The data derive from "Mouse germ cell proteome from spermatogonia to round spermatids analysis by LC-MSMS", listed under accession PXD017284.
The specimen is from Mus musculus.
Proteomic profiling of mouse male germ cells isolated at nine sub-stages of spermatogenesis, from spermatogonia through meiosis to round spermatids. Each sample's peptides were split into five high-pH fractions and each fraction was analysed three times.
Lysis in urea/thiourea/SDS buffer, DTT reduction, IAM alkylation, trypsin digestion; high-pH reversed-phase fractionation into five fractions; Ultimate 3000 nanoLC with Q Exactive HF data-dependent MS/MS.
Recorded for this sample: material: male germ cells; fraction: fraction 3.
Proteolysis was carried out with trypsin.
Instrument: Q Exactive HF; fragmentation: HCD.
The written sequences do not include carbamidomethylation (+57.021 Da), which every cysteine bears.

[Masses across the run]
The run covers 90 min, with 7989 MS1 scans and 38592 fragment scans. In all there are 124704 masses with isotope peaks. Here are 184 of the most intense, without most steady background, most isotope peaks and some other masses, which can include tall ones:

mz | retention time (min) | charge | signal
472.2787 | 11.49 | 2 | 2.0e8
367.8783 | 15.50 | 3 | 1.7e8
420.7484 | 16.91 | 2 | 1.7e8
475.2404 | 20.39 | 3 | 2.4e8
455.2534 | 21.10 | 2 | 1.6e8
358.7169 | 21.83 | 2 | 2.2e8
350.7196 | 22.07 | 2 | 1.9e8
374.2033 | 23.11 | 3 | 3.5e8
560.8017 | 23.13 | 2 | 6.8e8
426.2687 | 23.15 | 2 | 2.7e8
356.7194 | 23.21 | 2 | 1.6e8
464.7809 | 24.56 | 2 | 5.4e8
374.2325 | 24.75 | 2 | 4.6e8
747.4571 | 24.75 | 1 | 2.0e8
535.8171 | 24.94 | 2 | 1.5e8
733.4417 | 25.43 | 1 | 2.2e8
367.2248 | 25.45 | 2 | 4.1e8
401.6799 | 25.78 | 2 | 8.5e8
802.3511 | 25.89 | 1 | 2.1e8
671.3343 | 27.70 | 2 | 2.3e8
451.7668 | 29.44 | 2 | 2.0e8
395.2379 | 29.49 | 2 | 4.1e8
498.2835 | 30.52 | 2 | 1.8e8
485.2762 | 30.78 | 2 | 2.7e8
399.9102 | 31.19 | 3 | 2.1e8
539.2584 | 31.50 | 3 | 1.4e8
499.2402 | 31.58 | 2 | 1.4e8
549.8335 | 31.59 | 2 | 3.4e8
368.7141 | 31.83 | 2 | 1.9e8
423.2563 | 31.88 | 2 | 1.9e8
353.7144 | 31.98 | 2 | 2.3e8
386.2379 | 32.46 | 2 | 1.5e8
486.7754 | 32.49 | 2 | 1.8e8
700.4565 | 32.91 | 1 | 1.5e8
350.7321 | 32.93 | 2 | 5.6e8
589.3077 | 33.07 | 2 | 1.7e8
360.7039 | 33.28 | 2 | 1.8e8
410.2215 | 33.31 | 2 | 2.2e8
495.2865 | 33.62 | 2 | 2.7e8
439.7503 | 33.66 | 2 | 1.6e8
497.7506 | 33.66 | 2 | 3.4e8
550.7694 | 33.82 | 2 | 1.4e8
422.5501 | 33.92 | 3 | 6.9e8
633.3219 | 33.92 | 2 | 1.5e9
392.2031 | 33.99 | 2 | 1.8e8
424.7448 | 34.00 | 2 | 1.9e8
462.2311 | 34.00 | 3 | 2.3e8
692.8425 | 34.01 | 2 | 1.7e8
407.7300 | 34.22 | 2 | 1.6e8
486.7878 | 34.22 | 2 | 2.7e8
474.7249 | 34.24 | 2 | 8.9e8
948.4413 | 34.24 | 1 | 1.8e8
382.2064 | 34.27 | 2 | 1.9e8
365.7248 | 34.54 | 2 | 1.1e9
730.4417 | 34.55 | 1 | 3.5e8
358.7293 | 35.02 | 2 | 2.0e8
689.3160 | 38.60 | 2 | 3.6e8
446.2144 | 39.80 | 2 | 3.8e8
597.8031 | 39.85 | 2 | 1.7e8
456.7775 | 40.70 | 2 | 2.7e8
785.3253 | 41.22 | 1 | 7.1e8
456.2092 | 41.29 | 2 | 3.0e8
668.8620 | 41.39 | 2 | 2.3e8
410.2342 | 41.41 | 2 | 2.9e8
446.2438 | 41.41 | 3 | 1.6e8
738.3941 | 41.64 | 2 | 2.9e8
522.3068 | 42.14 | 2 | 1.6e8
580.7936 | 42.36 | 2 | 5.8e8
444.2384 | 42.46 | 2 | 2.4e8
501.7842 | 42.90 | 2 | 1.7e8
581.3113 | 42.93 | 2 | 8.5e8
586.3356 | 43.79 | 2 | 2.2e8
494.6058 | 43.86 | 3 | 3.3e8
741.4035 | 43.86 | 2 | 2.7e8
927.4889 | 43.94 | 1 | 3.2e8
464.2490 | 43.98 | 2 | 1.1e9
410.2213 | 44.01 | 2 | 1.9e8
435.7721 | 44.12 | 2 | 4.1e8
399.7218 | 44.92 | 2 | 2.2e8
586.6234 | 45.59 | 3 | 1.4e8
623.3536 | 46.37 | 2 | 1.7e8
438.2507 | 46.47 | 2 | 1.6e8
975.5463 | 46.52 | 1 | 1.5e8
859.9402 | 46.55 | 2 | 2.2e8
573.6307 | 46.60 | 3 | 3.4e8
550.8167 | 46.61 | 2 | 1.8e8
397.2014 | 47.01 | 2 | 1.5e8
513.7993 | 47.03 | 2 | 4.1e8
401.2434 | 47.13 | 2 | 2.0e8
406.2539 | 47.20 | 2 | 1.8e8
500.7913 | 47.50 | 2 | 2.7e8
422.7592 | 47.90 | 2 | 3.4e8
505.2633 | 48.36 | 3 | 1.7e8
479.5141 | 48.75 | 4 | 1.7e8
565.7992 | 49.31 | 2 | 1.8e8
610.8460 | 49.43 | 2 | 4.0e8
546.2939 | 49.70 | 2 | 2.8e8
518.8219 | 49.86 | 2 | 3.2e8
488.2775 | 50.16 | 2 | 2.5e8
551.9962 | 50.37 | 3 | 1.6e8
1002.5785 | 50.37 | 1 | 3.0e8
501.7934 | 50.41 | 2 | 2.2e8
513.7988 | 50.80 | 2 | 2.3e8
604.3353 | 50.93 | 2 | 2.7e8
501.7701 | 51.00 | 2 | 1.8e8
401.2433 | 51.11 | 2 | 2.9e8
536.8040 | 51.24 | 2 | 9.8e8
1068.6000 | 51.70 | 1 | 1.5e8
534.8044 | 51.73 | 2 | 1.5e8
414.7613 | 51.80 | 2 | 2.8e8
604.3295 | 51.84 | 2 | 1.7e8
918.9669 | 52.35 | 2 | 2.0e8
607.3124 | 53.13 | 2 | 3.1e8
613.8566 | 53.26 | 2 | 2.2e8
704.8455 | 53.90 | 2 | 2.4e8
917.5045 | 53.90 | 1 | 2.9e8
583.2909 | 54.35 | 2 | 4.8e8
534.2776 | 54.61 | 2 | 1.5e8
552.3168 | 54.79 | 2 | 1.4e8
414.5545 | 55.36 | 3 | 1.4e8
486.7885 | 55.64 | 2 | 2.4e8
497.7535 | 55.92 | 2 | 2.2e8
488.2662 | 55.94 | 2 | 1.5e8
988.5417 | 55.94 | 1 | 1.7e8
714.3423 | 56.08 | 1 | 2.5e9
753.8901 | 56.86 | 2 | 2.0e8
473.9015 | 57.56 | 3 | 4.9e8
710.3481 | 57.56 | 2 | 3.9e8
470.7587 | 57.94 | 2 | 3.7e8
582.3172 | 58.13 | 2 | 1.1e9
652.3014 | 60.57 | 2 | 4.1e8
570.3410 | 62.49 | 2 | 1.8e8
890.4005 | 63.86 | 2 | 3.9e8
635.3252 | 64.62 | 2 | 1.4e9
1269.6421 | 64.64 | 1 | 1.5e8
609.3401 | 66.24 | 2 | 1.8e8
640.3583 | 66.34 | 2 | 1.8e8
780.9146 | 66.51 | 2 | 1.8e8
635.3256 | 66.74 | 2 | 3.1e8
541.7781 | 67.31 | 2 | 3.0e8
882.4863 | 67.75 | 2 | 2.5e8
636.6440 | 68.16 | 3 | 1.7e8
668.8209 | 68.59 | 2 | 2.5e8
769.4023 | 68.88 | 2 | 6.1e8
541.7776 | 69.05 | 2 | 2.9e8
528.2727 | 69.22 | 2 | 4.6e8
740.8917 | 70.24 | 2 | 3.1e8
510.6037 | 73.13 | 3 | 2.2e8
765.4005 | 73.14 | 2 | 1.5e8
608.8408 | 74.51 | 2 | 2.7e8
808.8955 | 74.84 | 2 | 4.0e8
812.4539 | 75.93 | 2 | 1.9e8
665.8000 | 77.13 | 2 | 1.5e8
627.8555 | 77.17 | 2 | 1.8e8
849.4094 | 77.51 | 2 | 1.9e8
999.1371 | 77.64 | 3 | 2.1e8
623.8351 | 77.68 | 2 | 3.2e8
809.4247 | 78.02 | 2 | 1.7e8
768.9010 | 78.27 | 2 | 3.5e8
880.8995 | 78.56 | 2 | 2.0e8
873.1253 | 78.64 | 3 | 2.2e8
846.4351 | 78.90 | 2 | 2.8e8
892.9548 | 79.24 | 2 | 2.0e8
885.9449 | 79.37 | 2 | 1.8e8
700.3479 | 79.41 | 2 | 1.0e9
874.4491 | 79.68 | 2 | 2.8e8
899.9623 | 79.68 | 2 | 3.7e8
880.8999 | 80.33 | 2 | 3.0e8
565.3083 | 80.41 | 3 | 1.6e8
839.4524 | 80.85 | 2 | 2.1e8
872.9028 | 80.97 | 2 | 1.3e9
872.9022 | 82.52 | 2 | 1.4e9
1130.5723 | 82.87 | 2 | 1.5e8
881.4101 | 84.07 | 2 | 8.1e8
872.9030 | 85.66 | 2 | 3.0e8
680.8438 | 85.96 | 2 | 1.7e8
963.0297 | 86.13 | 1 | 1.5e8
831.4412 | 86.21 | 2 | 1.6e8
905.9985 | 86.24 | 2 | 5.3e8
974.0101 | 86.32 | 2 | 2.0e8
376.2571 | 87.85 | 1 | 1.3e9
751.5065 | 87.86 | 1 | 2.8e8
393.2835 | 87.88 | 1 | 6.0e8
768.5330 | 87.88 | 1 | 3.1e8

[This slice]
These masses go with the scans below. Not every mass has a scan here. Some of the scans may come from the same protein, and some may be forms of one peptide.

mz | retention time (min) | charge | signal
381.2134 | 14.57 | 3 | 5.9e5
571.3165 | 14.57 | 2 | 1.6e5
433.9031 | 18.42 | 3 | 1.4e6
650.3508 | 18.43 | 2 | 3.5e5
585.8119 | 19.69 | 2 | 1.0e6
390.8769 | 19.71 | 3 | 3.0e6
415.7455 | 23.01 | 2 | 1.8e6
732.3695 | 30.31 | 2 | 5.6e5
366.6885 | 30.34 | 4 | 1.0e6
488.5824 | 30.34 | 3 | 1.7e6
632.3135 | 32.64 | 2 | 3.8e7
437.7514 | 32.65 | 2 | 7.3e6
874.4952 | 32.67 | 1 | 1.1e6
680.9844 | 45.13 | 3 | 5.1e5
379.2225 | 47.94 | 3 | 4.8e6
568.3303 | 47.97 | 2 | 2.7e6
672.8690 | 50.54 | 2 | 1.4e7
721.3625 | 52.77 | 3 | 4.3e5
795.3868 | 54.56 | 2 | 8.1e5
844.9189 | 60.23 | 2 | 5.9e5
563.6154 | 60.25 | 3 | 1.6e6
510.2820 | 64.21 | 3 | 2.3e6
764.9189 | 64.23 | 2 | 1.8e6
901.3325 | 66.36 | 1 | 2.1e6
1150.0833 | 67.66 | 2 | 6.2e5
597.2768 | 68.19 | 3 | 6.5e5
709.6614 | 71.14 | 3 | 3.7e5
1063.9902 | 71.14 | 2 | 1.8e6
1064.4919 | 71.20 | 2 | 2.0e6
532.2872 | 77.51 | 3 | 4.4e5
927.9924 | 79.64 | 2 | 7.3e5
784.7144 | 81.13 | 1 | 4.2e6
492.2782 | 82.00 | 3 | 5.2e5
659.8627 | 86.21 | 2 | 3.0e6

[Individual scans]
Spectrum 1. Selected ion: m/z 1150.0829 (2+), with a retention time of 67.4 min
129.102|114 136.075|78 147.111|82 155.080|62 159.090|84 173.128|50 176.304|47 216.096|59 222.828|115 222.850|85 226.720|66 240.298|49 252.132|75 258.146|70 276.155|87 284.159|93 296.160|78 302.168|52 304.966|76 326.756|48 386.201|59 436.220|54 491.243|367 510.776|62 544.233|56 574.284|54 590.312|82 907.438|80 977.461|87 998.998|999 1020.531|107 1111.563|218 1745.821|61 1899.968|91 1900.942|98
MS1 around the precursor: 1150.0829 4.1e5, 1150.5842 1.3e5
Suggested sequence: TSLPPGPSTQELLQMQVSQEK picked at isotope +1
Match confidence: fairly high, 90%
Other candidates: none found
Source protein: HAUS augmin-like complex subunit 5 (Haus5, Q9D786)
Assignments: 129.102 -> y1-18, 147.111 -> y1, 155.080 -> int(PG), 216.096 -> int(SQ), 252.132 -> int(PPG), 258.146 -> y2-18, 276.155 -> y2, 284.159 -> b3-18, 302.168 -> b3, 386.201 -> y3-18, 491.243 -> y4, 590.312 -> y5, 977.461 -> y8, 998.998 -> y18^2, 1899.968 -> y17

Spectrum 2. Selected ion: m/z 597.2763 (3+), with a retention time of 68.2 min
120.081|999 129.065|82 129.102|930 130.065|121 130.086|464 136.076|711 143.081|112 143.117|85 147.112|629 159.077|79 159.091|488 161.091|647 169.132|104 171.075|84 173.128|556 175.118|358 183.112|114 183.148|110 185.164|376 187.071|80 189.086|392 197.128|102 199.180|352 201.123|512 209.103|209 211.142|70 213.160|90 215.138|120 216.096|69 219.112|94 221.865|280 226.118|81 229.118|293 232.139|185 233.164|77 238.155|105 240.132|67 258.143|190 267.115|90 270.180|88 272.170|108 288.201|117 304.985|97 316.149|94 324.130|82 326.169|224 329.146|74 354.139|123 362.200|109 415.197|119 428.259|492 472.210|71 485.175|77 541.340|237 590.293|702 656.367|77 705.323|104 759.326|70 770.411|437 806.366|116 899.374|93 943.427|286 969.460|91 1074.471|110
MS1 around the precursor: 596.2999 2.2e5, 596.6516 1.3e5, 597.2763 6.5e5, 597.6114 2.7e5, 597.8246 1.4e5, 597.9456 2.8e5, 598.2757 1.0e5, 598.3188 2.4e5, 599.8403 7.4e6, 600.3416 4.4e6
Suggested sequence: TSLDLWMHTDPMSQK
Match confidence: high, 99%
Other candidates: none found
Source protein: Nicastrin (Ncstn, P57716)
Assignments: 129.102 -> y1-18, 130.086 -> y1-17, 147.112 -> y1, 159.091 -> imm W, 161.091 -> a2, 171.075 -> b2-18, 189.086 -> b2, 258.143 -> y2-17, 316.149 -> int(SLD), 354.139 -> int(HTD), 362.200 -> y3, 415.197 -> int(DLW), 472.210 -> y8^2, 485.175 -> int(MHTD), 590.293 -> y5, 705.323 -> y6, 806.366 -> y7, 943.427 -> y8, 1074.471 -> y9

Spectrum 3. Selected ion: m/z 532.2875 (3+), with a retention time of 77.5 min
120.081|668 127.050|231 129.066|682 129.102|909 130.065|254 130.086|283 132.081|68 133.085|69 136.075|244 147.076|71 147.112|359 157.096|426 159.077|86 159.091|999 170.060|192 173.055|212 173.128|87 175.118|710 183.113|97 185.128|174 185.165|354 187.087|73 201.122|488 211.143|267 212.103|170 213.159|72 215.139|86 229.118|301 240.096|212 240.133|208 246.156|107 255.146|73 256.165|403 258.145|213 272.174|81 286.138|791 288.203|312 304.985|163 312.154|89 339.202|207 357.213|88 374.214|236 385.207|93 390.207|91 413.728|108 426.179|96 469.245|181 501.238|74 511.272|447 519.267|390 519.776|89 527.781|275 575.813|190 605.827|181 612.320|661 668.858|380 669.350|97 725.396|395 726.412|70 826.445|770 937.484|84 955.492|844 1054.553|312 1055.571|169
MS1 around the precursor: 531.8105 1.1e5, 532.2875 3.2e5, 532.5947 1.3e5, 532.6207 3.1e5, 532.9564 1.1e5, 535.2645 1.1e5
Suggested sequence: GDLVGVVETLTHQAR
Match confidence: high, 99%
Other candidates: none found
Source protein: Patatin-like phospholipase domain-containing protein 7 (Pnpla7, A2AJ88)
Assignments: 173.055 -> b2, 175.118 -> y1, 246.156 -> y2, 256.165 -> int(VGV), 258.145 -> a3, 286.138 -> b3, 357.213 -> a4, 374.214 -> y3, 385.207 -> b4, 413.728 -> y7^2, 469.245 -> y8-18^2, 511.272 -> y4, 519.267 -> y9-17^2, 527.781 -> y9^2, 605.827 -> y11^2, 612.320 -> y5, 725.396 -> y6, 826.445 -> y7, 937.484 -> y8-18, 955.492 -> y8, 1054.553 -> y9

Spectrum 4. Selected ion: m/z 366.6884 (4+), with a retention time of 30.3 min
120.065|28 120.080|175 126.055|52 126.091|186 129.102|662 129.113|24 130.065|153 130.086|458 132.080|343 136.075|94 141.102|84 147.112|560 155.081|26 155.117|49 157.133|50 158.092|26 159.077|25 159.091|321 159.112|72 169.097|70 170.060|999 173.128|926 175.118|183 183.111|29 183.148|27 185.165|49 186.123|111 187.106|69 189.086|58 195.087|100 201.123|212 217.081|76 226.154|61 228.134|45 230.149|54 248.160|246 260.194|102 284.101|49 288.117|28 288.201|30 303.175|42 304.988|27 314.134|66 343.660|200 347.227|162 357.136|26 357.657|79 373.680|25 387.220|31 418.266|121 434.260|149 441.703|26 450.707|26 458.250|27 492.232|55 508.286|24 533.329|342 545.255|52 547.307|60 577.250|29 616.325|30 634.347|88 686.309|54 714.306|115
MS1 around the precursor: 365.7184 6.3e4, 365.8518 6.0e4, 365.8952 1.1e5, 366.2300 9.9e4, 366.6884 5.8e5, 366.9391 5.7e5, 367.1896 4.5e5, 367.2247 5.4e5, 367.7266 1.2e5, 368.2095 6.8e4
Suggested sequence: WNVHGHVSEASIK
Match confidence: high, 99%
Other candidates: none found
Source protein: Gamma-tubulin complex component 6 (Tubgcp6, G5E8P0)
Assignments: 129.102 -> y1-18, 130.086 -> y1-17, 147.112 -> y1, 159.091 -> imm W, 201.123 -> y4-17^2, 260.194 -> y2, 284.101 -> b2-17, 288.117 -> int(SEA), 347.227 -> y3, 357.657 -> b6-17^2, 418.266 -> y4, 450.707 -> b8-17^2, 547.307 -> y5, 577.250 -> b5-17, 616.325 -> y6-18, 634.347 -> y6, 714.306 -> b6-17

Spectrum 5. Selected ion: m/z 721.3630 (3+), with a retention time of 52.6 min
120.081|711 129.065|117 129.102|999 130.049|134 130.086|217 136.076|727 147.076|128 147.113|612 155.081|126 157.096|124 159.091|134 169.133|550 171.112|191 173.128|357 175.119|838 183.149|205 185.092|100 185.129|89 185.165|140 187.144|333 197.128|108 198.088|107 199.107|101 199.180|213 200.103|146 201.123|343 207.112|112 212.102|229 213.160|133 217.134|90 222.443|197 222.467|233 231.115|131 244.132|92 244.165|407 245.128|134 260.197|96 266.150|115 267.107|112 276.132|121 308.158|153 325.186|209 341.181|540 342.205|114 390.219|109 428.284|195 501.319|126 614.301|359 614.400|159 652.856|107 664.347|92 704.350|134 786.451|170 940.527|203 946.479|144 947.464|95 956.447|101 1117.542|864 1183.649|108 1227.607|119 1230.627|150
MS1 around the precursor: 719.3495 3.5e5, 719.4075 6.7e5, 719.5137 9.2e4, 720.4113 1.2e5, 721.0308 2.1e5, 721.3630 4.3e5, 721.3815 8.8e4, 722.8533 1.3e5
Suggested sequence: no reliable match

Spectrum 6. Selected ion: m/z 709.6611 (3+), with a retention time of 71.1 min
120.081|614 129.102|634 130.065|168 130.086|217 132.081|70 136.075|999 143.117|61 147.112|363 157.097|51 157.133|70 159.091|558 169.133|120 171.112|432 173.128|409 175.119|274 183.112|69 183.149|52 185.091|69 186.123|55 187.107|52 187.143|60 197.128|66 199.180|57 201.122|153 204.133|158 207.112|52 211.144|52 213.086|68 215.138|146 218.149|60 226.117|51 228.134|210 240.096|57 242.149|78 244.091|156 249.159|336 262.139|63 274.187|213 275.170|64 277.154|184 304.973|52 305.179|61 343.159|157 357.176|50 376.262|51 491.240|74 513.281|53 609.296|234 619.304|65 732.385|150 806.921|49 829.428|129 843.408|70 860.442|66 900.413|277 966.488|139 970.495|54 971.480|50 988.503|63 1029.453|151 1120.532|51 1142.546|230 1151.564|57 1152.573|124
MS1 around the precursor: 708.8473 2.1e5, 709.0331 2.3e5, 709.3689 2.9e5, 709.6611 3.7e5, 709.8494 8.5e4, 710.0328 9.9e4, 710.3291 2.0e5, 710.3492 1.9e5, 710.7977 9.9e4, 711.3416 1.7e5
Suggested sequence: VQDSTMQWYQQLQDASAK
Match confidence: high, 99%
Other candidates: none found
Source protein: mRNA export factor GLE1 (Gle1, Q8R322)
Assignments: 129.102 -> y1-18, 130.086 -> y1-17, 136.075 -> imm Y, 147.112 -> y1, 159.091 -> imm W, 201.122 -> y2-17, 218.149 -> y2, 228.134 -> b2, 305.179 -> y3, 343.159 -> b3, 357.176 -> int(LQD), 491.240 -> y5, 619.304 -> y6, 732.385 -> y7, 860.442 -> y8, 970.495 -> y9-18, 971.480 -> y9-17, 988.503 -> y9, 1151.564 -> y10

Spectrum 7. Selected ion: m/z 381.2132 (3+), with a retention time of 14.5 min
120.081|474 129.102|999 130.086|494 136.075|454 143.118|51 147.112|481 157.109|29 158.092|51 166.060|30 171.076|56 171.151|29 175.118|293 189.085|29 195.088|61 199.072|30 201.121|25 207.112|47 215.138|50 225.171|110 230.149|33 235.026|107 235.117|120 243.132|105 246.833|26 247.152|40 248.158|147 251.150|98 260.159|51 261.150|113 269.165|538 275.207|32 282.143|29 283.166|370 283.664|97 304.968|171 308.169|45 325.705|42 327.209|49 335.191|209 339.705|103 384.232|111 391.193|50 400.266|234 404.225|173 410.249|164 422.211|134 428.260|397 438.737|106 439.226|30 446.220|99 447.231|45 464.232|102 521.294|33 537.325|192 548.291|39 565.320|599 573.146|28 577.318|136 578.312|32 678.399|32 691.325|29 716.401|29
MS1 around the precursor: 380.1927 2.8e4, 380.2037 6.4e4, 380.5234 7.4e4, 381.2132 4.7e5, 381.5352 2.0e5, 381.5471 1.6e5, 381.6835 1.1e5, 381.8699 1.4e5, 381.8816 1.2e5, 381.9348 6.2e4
Suggested sequence: RIGTHLESTK
Match confidence: high, 99%
Other candidates: none found
Source protein: Deoxynucleotidyltransferase terminal-interacting protein 2 (Dnttip2, Q8R2M2)
Assignments: 129.102 -> y1-18, 130.086 -> y1-17, 147.112 -> y1, 171.076 -> int(ST-18), 189.085 -> int(ST), 215.138 -> int(LE-28), 230.149 -> y2-18, 243.132 -> int(LE), 248.158 -> y2, 251.150 -> int(HL), 283.166 -> b5^2, 327.209 -> b3, 335.191 -> y3, 339.705 -> b6^2, 400.266 -> a4, 404.225 -> b7^2, 410.249 -> b4-18, 428.260 -> b4, 438.737 -> b8-18^2, 439.226 -> b8-17^2, 446.220 -> y4-18, 464.232 -> y4, 537.325 -> a5, 548.291 -> b5-17, 565.320 -> b5, 577.318 -> y5, 678.399 -> b6

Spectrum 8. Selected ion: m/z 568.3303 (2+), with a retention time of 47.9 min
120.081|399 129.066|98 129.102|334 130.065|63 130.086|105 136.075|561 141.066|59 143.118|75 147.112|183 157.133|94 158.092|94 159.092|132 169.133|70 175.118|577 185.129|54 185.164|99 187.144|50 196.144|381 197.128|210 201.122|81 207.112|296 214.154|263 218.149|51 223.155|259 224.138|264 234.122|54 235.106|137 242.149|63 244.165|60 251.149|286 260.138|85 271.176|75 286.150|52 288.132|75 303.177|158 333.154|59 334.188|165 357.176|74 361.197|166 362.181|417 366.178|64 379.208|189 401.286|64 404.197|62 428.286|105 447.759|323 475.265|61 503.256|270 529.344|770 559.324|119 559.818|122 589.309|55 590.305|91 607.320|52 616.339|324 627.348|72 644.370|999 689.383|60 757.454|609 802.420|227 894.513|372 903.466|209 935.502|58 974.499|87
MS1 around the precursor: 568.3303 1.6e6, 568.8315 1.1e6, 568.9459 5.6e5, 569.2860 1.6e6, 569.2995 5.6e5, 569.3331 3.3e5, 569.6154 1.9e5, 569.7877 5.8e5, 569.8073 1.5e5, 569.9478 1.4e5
Suggested sequence: QLHLN(+0.98)QLIR
Match confidence: high, 99%
Other candidates: none found
Source protein: DNA replication licensing factor MCM2 (Mcm2, P97310)
Assignments: 158.092 -> y1-17, 175.118 -> y1, 214.154 -> a2, 223.155 -> int(LH-28), 224.138 -> b2-18, 242.149 -> b2, 251.149 -> int(LH), 271.176 -> y2-17, 357.176 -> int(LN(+0.98)Q), 361.197 -> b3-18, 362.181 -> b3-17, 366.178 -> int(HLN(+0.98)), 379.208 -> b3, 401.286 -> y3, 447.759 -> y7^2, 475.265 -> b4-17, 529.344 -> y4, 559.324 -> precursor-18^2, 559.818 -> precursor-17^2, 589.309 -> b5-18, 607.320 -> b5, 627.348 -> y5-17, 644.370 -> y5, 757.454 -> y6, 894.513 -> y7

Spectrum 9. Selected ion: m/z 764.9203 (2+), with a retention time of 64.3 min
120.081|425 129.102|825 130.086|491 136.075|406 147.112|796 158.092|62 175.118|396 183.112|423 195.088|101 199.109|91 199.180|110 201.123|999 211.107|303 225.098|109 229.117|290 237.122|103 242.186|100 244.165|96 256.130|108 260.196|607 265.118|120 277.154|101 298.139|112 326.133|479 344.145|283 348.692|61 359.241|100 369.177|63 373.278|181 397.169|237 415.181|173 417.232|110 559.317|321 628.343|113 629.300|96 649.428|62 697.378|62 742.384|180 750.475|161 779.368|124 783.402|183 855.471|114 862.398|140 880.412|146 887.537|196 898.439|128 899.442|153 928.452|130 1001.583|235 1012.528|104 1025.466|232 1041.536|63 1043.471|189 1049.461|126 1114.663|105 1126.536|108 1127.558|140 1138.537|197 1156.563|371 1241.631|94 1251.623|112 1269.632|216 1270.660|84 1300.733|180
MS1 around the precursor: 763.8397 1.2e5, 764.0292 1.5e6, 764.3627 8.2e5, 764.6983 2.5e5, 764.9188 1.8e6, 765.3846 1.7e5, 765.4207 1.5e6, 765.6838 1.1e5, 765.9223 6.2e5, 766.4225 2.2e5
Suggested sequence: EVDALNHTYLLLK
Match confidence: high, 99%
Other candidates: none found
Source protein: MAGE family member A13 (Magea13, Q99PA7)
Assignments: 129.102 -> y1-18, 130.086 -> y1-17, 136.075 -> imm Y, 147.112 -> y1, 201.123 -> a2, 211.107 -> b2-18, 229.117 -> b2, 237.122 -> int(TY-28), 242.186 -> y2-18, 260.196 -> y2, 265.118 -> int(TY), 277.154 -> int(YL), 326.133 -> b3-18, 344.145 -> b3, 373.278 -> y3, 397.169 -> b4-18, 415.181 -> b4, 649.428 -> y5, 750.475 -> y6, 779.368 -> b7, 862.398 -> b8-18, 880.412 -> b8, 887.537 -> y7, 1001.583 -> y8, 1025.466 -> b9-18, 1043.471 -> b9, 1114.663 -> y9, 1138.537 -> b10-18, 1156.563 -> b10, 1251.623 -> b11-18, 1269.632 -> b11, 1300.733 -> y11

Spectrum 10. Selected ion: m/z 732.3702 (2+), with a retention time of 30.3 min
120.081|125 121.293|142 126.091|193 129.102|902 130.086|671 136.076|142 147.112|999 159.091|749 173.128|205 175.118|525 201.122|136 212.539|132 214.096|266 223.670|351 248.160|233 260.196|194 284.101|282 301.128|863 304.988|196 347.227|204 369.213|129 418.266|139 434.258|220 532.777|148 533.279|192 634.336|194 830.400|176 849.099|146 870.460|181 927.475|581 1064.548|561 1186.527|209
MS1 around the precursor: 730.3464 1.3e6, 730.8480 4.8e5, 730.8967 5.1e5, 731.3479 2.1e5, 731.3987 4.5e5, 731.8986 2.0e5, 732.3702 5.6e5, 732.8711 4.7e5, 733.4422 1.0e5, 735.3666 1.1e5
Same neutral mass as scan 4, in a different charge state and at about the same time. Recurring here: scan 4's y1, y2, y3, y4 and y6.
Suggested sequence: WNVHGHVSEASIK
Match confidence: high, 99%
Other candidates: none found
Source protein: Gamma-tubulin complex component 6 (Tubgcp6, G5E8P0)
Assignments: 129.102 -> y1-18, 130.086 -> y1-17, 147.112 -> y1, 159.091 -> imm W, 173.128 -> int(SI-28), 201.122 -> int(SI), 260.196 -> y2, 284.101 -> b2-17, 301.128 -> b2, 347.227 -> y3, 418.266 -> y4, 532.777 -> y10^2, 533.279 -> y10^2+i, 634.336 -> y6, 830.400 -> b7, 870.460 -> y8, 927.475 -> y9, 1064.548 -> y10, 1186.527 -> b11-18

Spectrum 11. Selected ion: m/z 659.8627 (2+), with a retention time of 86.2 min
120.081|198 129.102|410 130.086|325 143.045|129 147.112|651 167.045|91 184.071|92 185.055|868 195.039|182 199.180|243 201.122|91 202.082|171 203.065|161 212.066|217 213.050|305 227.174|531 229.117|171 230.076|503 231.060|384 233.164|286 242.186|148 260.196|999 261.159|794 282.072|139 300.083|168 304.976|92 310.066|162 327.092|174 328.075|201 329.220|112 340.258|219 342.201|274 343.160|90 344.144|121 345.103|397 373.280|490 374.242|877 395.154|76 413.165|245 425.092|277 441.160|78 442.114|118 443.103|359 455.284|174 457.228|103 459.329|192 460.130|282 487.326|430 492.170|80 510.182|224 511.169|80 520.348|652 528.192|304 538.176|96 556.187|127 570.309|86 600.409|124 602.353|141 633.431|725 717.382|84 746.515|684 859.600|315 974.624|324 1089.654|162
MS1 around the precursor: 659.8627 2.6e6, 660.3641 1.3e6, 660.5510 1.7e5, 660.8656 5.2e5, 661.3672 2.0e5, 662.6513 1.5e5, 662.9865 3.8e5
Suggested sequence: DNN(+0.98)DLLLFILK
Match confidence: high, 98%
Other candidates: none found
Source protein: DNA replication licensing factor MCM2 (Mcm2, P97310)
Assignments: 120.081 -> imm F, 129.102 -> y1-18, 130.086 -> y1-17, 147.112 -> y1, 199.180 -> int(LL-28), 201.122 -> int(DL-28), 202.082 -> a2, 203.065 -> int(N(+0.98)D-28), 212.066 -> b2-18, 213.050 -> b2-17, 227.174 -> int(LL), 229.117 -> int(DL), 230.076 -> b2, 231.060 -> int(N(+0.98)D), 233.164 -> int(LF-28), 242.186 -> y2-18, 260.196 -> y2, 261.159 -> int(LF), 327.092 -> b3-18, 328.075 -> b3-17, 340.258 -> int(LLL), 342.201 -> int(DLL), 344.144 -> int(N(+0.98)DL), 345.103 -> b3, 373.280 -> y3, 374.242 -> int(LLF), 442.114 -> b4-18, 443.103 -> b4-17, 455.284 -> int(DLLL), 457.228 -> int(N(+0.98)DLL), 460.130 -> b4, 487.326 -> int(LLLF), 520.348 -> y4, 556.187 -> b5-17, 602.353 -> y10^2, 633.431 -> y5, 746.515 -> y6, 859.600 -> y7, 974.624 -> y8, 1089.654 -> y9

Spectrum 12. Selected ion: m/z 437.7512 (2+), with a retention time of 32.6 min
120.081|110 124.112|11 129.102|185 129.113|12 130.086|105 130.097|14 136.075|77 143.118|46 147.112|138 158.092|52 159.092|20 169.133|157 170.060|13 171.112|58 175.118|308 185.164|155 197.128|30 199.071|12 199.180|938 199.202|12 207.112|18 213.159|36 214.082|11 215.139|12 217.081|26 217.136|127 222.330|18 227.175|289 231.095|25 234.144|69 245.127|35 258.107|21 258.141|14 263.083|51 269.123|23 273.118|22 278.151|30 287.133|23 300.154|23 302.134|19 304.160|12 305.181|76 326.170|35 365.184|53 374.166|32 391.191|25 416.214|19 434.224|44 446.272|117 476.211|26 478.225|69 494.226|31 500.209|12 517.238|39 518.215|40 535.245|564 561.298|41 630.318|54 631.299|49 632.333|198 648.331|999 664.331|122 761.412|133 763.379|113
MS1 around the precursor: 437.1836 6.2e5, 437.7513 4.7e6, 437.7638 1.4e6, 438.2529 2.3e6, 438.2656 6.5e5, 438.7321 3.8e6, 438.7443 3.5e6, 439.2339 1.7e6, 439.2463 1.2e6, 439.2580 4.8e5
Suggested sequence: LLLGSSER
Match confidence: high, 99%
Other candidates: none found
Source protein: HAUS augmin-like complex subunit 5 (Haus5, Q9D786)
Assignments: 129.113 -> imm R, 143.118 -> int(LG-28), 158.092 -> y1-17, 171.112 -> int(LG), 175.118 -> y1, 199.071 -> int(SE-18), 199.180 -> a2, 217.081 -> int(SE), 227.175 -> b2, 287.133 -> y2-17, 304.160 -> y2, 374.166 -> y3-17, 391.191 -> y3, 478.225 -> y4, 517.238 -> y5-18, 518.215 -> y5-17, 535.245 -> y5, 630.318 -> y6-18, 631.299 -> y6-17, 648.331 -> y6, 761.412 -> y7

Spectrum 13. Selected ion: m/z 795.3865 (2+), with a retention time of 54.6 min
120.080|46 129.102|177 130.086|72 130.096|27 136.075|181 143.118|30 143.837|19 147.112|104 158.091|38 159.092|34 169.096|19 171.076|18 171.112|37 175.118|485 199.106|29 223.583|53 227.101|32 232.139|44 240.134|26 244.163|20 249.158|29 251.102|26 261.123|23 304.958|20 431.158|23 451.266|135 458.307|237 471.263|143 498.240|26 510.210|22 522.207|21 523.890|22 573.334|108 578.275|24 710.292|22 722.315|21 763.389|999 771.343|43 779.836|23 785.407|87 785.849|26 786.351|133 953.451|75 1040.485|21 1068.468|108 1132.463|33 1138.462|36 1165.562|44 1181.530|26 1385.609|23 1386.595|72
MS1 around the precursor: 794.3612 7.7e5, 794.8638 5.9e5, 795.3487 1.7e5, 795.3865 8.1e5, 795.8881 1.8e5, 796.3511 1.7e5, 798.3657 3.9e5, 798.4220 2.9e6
Suggested sequence: LSM(+15.99)WDRPDDLIGR
Match confidence: high, 98%
Other candidates: none found
Source protein: Transcription elongation regulator 1 (Tcerg1, Q8CGF7)
Assignments: 158.091 -> y1-17, 159.092 -> imm W, 175.118 -> y1, 232.139 -> y2, 458.307 -> y4, 471.263 -> y8^2, 573.334 -> y5, 763.389 -> precursor-64^2, 785.407 -> y7, 953.451 -> b8-64, 1068.468 -> b9-64, 1132.463 -> b9

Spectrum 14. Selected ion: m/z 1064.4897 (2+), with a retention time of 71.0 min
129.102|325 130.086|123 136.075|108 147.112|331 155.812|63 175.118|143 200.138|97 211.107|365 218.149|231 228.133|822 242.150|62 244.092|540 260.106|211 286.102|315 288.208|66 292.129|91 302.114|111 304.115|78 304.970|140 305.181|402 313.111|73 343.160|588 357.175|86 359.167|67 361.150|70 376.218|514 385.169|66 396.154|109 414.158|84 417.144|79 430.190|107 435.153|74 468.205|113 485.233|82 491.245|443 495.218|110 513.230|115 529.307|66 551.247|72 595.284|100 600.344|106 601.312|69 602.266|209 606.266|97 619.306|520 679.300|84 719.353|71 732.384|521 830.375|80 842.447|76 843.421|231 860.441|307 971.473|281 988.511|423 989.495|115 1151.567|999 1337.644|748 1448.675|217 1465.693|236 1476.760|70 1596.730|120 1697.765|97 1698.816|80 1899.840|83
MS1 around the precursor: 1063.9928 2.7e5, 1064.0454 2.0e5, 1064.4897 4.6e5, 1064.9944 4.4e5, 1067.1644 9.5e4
Suggested sequence: VQDSTMQWYQQLQDASAK picked at isotope +1
Match confidence: high, 99%
Other candidates: none found
Source protein: mRNA export factor GLE1 (Gle1, Q8R322)
Assignments: 129.102 -> y1-18, 130.086 -> y1-17, 136.075 -> imm Y, 147.112 -> y1, 200.138 -> a2, 211.107 -> b2-17, 218.149 -> y2, 228.133 -> b2, 242.150 -> int(QL), 244.092 -> int(QD), 260.106 -> int(MQ), 286.102 -> int(DST-18), 292.129 -> int(YQ), 304.115 -> int(DST), 305.181 -> y3, 343.160 -> b3, 357.175 -> int(LQD), 361.150 -> int(TMQ), 376.218 -> y4, 430.190 -> b4, 435.153 -> int(DSTM), 485.233 -> int(QLQD), 491.245 -> y5, 513.230 -> b5-18, 606.266 -> int(QWYQ), 619.306 -> y6, 732.384 -> y7, 843.421 -> y8-17, 860.441 -> y8, 971.473 -> y9-17, 988.511 -> y9, 1151.567 -> y10, 1337.644 -> y11, 1448.675 -> y12-17, 1465.693 -> y12, 1596.730 -> y13, 1697.765 -> y14, 1899.840 -> y16

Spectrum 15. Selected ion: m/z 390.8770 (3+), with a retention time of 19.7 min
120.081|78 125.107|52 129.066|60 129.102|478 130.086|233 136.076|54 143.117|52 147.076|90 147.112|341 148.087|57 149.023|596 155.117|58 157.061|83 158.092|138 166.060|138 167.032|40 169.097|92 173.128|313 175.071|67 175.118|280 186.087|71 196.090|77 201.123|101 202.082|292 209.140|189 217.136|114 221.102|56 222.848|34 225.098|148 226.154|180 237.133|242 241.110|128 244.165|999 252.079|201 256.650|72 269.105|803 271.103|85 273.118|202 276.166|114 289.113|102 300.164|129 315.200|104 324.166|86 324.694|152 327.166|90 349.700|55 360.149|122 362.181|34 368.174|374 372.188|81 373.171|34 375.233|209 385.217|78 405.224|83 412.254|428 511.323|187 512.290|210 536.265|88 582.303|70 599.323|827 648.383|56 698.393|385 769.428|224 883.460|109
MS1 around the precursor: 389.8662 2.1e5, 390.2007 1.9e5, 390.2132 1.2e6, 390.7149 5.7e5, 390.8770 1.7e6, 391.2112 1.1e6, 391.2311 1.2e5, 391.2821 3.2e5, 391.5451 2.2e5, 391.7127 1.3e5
Suggested sequence: LSSNAVSHVTR
Match confidence: high, 99%
Other candidates: none found
Source protein: ATP-dependent RNA helicase DDX50 (Ddx50, Q99MJ9)
Assignments: 158.092 -> y1-17, 173.128 -> a2, 175.118 -> y1, 201.123 -> b2, 256.650 -> y4^2, 271.103 -> int(SSN-18), 273.118 -> int(SNA), 276.166 -> y2, 289.113 -> int(SSN), 300.164 -> y5^2, 324.166 -> int(VSH), 349.700 -> y6^2, 360.149 -> int(SSNA), 372.188 -> int(SNAV), 375.233 -> y3, 385.217 -> y7^2, 512.290 -> y4, 599.323 -> y5, 698.393 -> y6, 769.428 -> y7

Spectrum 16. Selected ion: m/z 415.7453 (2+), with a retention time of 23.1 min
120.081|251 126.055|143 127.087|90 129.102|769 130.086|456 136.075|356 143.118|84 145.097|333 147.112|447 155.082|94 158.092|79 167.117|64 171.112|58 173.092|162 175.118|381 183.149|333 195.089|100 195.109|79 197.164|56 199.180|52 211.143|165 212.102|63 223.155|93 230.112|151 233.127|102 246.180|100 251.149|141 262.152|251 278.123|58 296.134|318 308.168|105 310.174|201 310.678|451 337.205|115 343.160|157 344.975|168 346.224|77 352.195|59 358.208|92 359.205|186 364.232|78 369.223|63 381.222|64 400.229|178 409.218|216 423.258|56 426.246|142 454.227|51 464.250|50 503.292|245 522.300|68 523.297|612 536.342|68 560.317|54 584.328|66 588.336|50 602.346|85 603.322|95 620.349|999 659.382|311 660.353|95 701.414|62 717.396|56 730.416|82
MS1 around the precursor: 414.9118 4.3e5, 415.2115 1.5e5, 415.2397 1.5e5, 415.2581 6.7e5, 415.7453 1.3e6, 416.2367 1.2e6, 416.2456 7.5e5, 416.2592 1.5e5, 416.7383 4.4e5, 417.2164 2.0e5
Suggested sequence: IPPPGPPR
Match confidence: low, 60%
Other candidates: LPPPGPPR (very low, 35%)
I/L variants: identical fragment masses.
Source protein: Pleckstrin homology domain-containing family A member 7 (Plekha7, Q3UIL6) (or a close relative)
Assignments for the leading candidate: 158.092 -> y1-17, 175.118 -> y1, 183.149 -> a2, 211.143 -> b2, 262.152 -> y5^2, 310.678 -> y6^2, 352.195 -> y3-17, 359.205 -> y7^2, 369.223 -> y3, 409.218 -> y4-17, 426.246 -> y4, 523.297 -> y5, 603.322 -> y6-17, 620.349 -> y6, 717.396 -> y7

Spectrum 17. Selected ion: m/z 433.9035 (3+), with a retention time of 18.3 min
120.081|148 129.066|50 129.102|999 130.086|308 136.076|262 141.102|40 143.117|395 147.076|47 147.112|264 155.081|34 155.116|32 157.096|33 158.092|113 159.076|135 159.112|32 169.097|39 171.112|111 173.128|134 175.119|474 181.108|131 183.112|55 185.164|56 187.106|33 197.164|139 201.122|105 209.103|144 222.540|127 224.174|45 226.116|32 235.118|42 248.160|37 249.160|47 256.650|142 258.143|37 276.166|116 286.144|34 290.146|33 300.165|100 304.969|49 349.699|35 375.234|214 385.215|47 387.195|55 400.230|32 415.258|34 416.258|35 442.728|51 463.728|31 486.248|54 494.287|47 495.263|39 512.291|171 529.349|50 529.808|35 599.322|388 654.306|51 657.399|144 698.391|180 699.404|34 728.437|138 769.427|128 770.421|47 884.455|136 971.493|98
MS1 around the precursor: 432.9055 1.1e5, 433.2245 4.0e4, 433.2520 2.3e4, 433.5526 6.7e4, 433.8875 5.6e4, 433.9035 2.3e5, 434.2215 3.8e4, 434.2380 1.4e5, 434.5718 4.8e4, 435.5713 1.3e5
Against scan 15, the neutral mass is about 129.08 Da heavier. The peaks in common include scan 15's y4, y4^2, y5, y5^2, y6, y6^2, y7 and y7^2.
Suggested sequence: KLSSN(+0.98)AVSHVTR
Match confidence: high, 99%
Other candidates: none found
Source protein: ATP-dependent RNA helicase DDX50 (Ddx50, Q99MJ9)
Assignments: 158.092 -> y1-17, 175.119 -> y1, 224.174 -> b2-18, 256.650 -> y4^2, 258.143 -> int(AVS), 276.166 -> y2, 300.165 -> y5^2, 349.699 -> y6^2, 375.234 -> y3, 385.215 -> y7^2, 442.728 -> y8^2, 486.248 -> y9^2, 494.287 -> y4-18, 495.263 -> y4-17, 512.291 -> y4, 599.322 -> y5, 698.391 -> y6, 769.427 -> y7, 884.455 -> y8, 971.493 -> y9

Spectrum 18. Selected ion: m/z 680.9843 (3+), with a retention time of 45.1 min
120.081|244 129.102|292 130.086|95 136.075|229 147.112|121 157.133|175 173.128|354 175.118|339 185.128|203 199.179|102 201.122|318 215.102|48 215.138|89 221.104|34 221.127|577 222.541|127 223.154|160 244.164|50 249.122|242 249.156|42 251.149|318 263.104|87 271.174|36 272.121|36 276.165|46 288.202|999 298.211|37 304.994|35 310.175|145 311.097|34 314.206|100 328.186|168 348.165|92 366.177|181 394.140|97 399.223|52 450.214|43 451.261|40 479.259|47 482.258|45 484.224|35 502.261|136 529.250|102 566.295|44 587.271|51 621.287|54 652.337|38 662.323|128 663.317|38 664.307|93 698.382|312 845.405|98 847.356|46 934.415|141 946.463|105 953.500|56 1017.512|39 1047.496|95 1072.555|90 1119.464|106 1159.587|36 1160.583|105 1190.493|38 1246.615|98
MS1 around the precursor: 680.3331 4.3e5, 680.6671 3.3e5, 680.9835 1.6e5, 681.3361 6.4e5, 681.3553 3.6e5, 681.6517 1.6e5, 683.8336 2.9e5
Suggested sequence: ALIYSTTTAGSQMEHSGMR
Match confidence: fairly high, 90%
Other candidates: none found
Source protein: Pleckstrin homology domain-containing family A member 7 (Plekha7, Q3UIL6)
Assignments: 136.075 -> imm Y, 157.133 -> a2, 175.118 -> y1, 185.128 -> b2, 298.211 -> b3, 450.214 -> y4, 587.271 -> y5, 847.356 -> y7, 1119.464 -> y10, 1190.493 -> y11

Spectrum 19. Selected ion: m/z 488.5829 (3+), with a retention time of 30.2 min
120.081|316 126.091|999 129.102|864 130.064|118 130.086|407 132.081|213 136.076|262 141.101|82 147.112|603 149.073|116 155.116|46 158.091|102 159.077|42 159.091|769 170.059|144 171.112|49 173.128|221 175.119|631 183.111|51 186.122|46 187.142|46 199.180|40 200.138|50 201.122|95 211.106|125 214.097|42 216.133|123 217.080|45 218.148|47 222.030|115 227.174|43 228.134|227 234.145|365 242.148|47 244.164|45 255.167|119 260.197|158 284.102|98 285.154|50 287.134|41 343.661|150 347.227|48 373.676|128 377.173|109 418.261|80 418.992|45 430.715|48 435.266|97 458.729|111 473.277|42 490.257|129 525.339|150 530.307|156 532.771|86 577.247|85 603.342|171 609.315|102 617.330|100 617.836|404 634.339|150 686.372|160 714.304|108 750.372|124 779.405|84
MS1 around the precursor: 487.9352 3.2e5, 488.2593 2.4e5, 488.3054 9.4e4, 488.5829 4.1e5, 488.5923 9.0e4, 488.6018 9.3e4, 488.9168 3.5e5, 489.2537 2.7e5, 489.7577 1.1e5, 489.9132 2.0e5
Same neutral mass as scan 10, at another charge and at about the same time. Shared peaks include that scan's y1, y2, y3, y4, y6 and y10^2.
Suggested sequence: WNVHGHVSEASIK
Match confidence: high, 99%
Other candidates: none found
Source protein: Gamma-tubulin complex component 6 (Tubgcp6, G5E8P0)
Assignments: 129.102 -> y1-18, 130.086 -> y1-17, 147.112 -> y1, 159.091 -> imm W, 201.122 -> y4-17^2, 260.197 -> y2, 284.102 -> b2-17, 347.227 -> y3, 418.261 -> y4, 532.771 -> y10^2, 577.247 -> b5-17, 634.339 -> y6, 714.304 -> b6-17

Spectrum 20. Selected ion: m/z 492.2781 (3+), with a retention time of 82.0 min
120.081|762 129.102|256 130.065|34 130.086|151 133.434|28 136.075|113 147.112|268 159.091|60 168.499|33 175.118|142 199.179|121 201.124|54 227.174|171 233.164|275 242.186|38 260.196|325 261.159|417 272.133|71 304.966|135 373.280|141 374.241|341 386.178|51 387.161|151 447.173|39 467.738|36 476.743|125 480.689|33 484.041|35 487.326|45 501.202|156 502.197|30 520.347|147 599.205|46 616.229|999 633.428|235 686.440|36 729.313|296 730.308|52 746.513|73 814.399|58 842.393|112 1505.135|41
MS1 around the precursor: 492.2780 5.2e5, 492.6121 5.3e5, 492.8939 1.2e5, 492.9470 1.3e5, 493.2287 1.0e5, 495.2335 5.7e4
Compared with scan 11, this peptide measures about 156.10 Da heavier. Shared peaks include scan 11's y1, y2, y3, y4, y5 and y6. Shifted by that mass: scan 11's b3 to 501.202 (b4 here), b4 to 616.229 (b5 here).
Suggested sequence: RDN(+0.98)NDLLLFILK
Match confidence: low, 55%
Other candidates: RDNN(+0.98)DLLLFILK (low, 45%)
The site of the modification is ambiguous.
Source protein: DNA replication licensing factor MCM2 (Mcm2, P97310)
Assignments for the leading candidate: 120.081 -> imm F, 129.102 -> y1-18, 130.086 -> y1-17, 147.112 -> y1, 199.179 -> int(LL-28), 227.174 -> int(LL), 233.164 -> int(LF-28), 242.186 -> y2-18, 260.196 -> y2, 261.159 -> int(LF), 272.133 -> b2, 373.280 -> y3, 374.241 -> int(LLF), 387.161 -> b3, 487.326 -> int(LLLF), 501.202 -> b4, 520.347 -> y4, 599.205 -> b5-17, 616.229 -> b5, 633.428 -> y5, 729.313 -> b6, 746.513 -> y6, 814.399 -> a7, 842.393 -> b7

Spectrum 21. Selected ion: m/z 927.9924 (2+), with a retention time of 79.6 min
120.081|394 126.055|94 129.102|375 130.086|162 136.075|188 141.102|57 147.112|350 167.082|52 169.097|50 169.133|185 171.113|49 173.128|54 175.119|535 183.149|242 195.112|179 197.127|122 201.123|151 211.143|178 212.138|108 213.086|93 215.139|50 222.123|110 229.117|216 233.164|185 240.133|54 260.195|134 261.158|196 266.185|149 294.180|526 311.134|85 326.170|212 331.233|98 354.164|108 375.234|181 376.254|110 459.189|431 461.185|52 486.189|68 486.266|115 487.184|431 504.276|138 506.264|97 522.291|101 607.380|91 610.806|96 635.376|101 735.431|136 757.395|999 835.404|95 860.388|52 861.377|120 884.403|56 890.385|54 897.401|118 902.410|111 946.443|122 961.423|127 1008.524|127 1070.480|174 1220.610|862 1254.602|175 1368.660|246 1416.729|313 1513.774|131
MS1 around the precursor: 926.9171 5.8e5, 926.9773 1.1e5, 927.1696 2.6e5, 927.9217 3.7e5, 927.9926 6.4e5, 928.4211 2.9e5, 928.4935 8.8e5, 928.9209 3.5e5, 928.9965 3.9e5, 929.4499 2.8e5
Suggested sequence: LDLPPVPDSADFSGLAIK
Match confidence: high, 99%
Other candidates: none found
Source protein: Gamma-tubulin complex component 6 (Tubgcp6, G5E8P0)
Assignments: 120.081 -> imm F, 129.102 -> y1-18, 130.086 -> y1-17, 147.112 -> y1, 201.123 -> a2, 229.117 -> b2, 260.195 -> y2, 294.180 -> int(PPV), 326.170 -> int(DLP), 331.233 -> y3, 607.380 -> a6, 610.806 -> y12^2, 635.376 -> b6, 735.431 -> y7, 757.395 -> y15^2, 1008.524 -> y10, 1220.610 -> y12, 1416.729 -> y14, 1513.774 -> y15

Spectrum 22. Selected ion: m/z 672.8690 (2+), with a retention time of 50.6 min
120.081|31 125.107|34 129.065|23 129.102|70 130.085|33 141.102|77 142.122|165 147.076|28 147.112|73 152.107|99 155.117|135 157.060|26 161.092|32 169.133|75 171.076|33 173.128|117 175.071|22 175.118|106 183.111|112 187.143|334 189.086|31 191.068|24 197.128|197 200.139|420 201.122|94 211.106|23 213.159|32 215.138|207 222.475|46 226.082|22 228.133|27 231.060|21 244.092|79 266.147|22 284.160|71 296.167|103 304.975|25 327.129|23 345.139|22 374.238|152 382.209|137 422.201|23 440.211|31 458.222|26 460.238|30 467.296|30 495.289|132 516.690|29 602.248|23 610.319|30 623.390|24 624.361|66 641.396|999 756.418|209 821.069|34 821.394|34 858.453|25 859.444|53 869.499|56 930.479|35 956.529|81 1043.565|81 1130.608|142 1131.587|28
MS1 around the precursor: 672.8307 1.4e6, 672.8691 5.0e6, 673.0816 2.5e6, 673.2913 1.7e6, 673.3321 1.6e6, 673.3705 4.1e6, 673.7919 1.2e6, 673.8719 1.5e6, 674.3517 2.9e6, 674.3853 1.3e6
Suggested sequence: LTSSSIDPGLNIK
Match confidence: high, 99%
Other candidates: none found
Source protein: Deoxynucleotidyltransferase terminal-interacting protein 2 (Dnttip2, Q8R2M2)
Assignments: 129.102 -> y1-18, 130.085 -> y1-17, 147.076 -> int(SS-28), 147.112 -> y1, 157.060 -> int(SS-18), 161.092 -> int(TS-28), 171.076 -> int(TS-18), 173.128 -> int(SI-28), 175.071 -> int(SS), 183.111 -> int(SI-18), 187.143 -> a2, 189.086 -> int(TS), 197.128 -> b2-18, 200.139 -> int(LN-28), 201.122 -> int(SI), 215.138 -> b2, 228.133 -> int(LN), 284.160 -> b3-18, 374.238 -> y3, 382.209 -> int(PGLN), 458.222 -> b5-18, 495.289 -> int(PGLNI), 624.361 -> y6-17, 641.396 -> y6, 756.418 -> y7, 869.499 -> y8, 956.529 -> y9, 1043.565 -> y10, 1130.608 -> y11

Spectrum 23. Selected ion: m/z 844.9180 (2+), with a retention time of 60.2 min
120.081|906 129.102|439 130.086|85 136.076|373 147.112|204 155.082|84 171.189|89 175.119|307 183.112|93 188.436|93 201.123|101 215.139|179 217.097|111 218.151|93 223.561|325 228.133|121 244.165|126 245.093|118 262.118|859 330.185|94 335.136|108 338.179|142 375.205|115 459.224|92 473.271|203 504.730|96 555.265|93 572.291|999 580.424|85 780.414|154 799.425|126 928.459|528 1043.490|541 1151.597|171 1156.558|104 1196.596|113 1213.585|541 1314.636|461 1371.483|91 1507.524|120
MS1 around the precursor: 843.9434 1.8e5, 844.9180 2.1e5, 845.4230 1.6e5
Suggested sequence: FNLTGLN(+0.98)EQVPHYR
Match confidence: high, 99%
Other candidates: none found
Source protein: Casein kinase II subunit beta (Csnk2b, P67871)
Assignments: 120.081 -> imm F, 136.076 -> imm Y, 175.119 -> y1, 215.139 -> int(LT), 228.133 -> int(NL), 245.093 -> b2-17, 262.118 -> b2, 338.179 -> y2, 375.205 -> b3, 459.224 -> b4-17, 555.265 -> y4-17, 572.291 -> y4, 799.425 -> y6, 928.459 -> y7, 1043.490 -> y8, 1156.558 -> y9, 1196.596 -> b11-18, 1213.585 -> y10, 1314.636 -> y11

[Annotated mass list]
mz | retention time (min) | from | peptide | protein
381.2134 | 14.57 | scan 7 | RIGTHLESTK | Dnttip2
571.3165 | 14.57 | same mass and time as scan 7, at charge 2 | RIGTHLESTK | Dnttip2
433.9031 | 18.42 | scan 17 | KLSSN(+0.98)AVSHVTR | Ddx50
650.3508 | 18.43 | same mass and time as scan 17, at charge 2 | KLSSN(+0.98)AVSHVTR | Ddx50
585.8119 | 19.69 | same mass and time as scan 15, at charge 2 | LSSNAVSHVTR | Ddx50
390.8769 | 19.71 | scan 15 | LSSNAVSHVTR | Ddx50
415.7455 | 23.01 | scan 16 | IPPPGPPR (I or L uncertain) | Plekha7 (or a close relative)
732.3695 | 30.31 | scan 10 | WNVHGHVSEASIK | Tubgcp6
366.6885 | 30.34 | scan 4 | WNVHGHVSEASIK | Tubgcp6
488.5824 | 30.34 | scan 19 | WNVHGHVSEASIK | Tubgcp6
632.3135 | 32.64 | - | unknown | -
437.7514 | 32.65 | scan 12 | LLLGSSER | Haus5
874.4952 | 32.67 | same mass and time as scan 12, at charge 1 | LLLGSSER | Haus5
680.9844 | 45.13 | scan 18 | ALIYSTTTAGSQMEHSGMR | Plekha7
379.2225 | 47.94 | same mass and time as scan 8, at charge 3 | QLHLN(+0.98)QLIR | Mcm2
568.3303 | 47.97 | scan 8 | QLHLN(+0.98)QLIR | Mcm2
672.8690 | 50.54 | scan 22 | LTSSSIDPGLNIK | Dnttip2
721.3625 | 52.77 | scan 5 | unknown | -
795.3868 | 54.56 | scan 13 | LSM(+15.99)WDRPDDLIGR | Tcerg1
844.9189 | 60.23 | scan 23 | FNLTGLN(+0.98)EQVPHYR | Csnk2b
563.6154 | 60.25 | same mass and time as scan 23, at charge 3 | FNLTGLN(+0.98)EQVPHYR | Csnk2b
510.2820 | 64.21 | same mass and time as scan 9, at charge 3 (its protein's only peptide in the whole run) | EVDALNHTYLLLK | Magea13 (rests on one peptide)
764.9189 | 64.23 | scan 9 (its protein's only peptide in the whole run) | EVDALNHTYLLLK | Magea13 (rests on one peptide)
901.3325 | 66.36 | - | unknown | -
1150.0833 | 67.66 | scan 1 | TSLPPGPSTQELLQMQVSQEK picked at isotope +1 | Haus5
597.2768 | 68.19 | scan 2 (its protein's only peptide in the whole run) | TSLDLWMHTDPMSQK | Ncstn (rests on one peptide)
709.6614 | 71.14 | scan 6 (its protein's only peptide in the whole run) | VQDSTMQWYQQLQDASAK | Gle1 (rests on one peptide)
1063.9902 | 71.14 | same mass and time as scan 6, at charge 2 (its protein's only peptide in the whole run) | VQDSTMQWYQQLQDASAK | Gle1 (rests on one peptide)
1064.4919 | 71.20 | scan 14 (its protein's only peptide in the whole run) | VQDSTMQWYQQLQDASAK picked at isotope +1 | Gle1 (rests on one peptide)
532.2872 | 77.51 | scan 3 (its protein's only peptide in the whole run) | GDLVGVVETLTHQAR | Pnpla7 (rests on one peptide)
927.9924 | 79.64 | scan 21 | LDLPPVPDSADFSGLAIK | Tubgcp6
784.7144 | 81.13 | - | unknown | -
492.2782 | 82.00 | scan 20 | RDN(+0.98)NDLLLFILK (site uncertain) | Mcm2
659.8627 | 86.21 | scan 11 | DNN(+0.98)DLLLFILK | Mcm2

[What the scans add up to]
- Scans 1 and 12: 2 peptides of HAUS augmin-like complex subunit 5 (Haus5, Q9D786). These scans cover residues 332-339 and 540-560 of its 619 residues.
- Scans 4, 10, 19 and 21: 2 peptides of Gamma-tubulin complex component 6 (Tubgcp6, G5E8P0). These scans cover residues 230-247 and 1146-1158 of its 1769 residues.
- Scans 7 and 22: 2 peptides of Deoxynucleotidyltransferase terminal-interacting protein 2 (Dnttip2, Q8R2M2). These scans cover residues 26-35 and 561-573 of its 758 residues.
- Scans 8, 11 and 20: 3 peptides of DNA replication licensing factor MCM2 (Mcm2, P97310). These scans cover residues 299-307 and 826-837 of its 904 residues.
- Scans 15 and 17: 2 peptides of ATP-dependent RNA helicase DDX50 (Ddx50, Q99MJ9). These scans cover residues 608-619 of its 734 residues.
- Scans 16 and 18: 2 peptides of Pleckstrin homology domain-containing family A member 7 (Plekha7, Q3UIL6). These scans cover residues 239-257 and 570-577 of its 1118 residues. 1 of the peptides could also come from a close relative.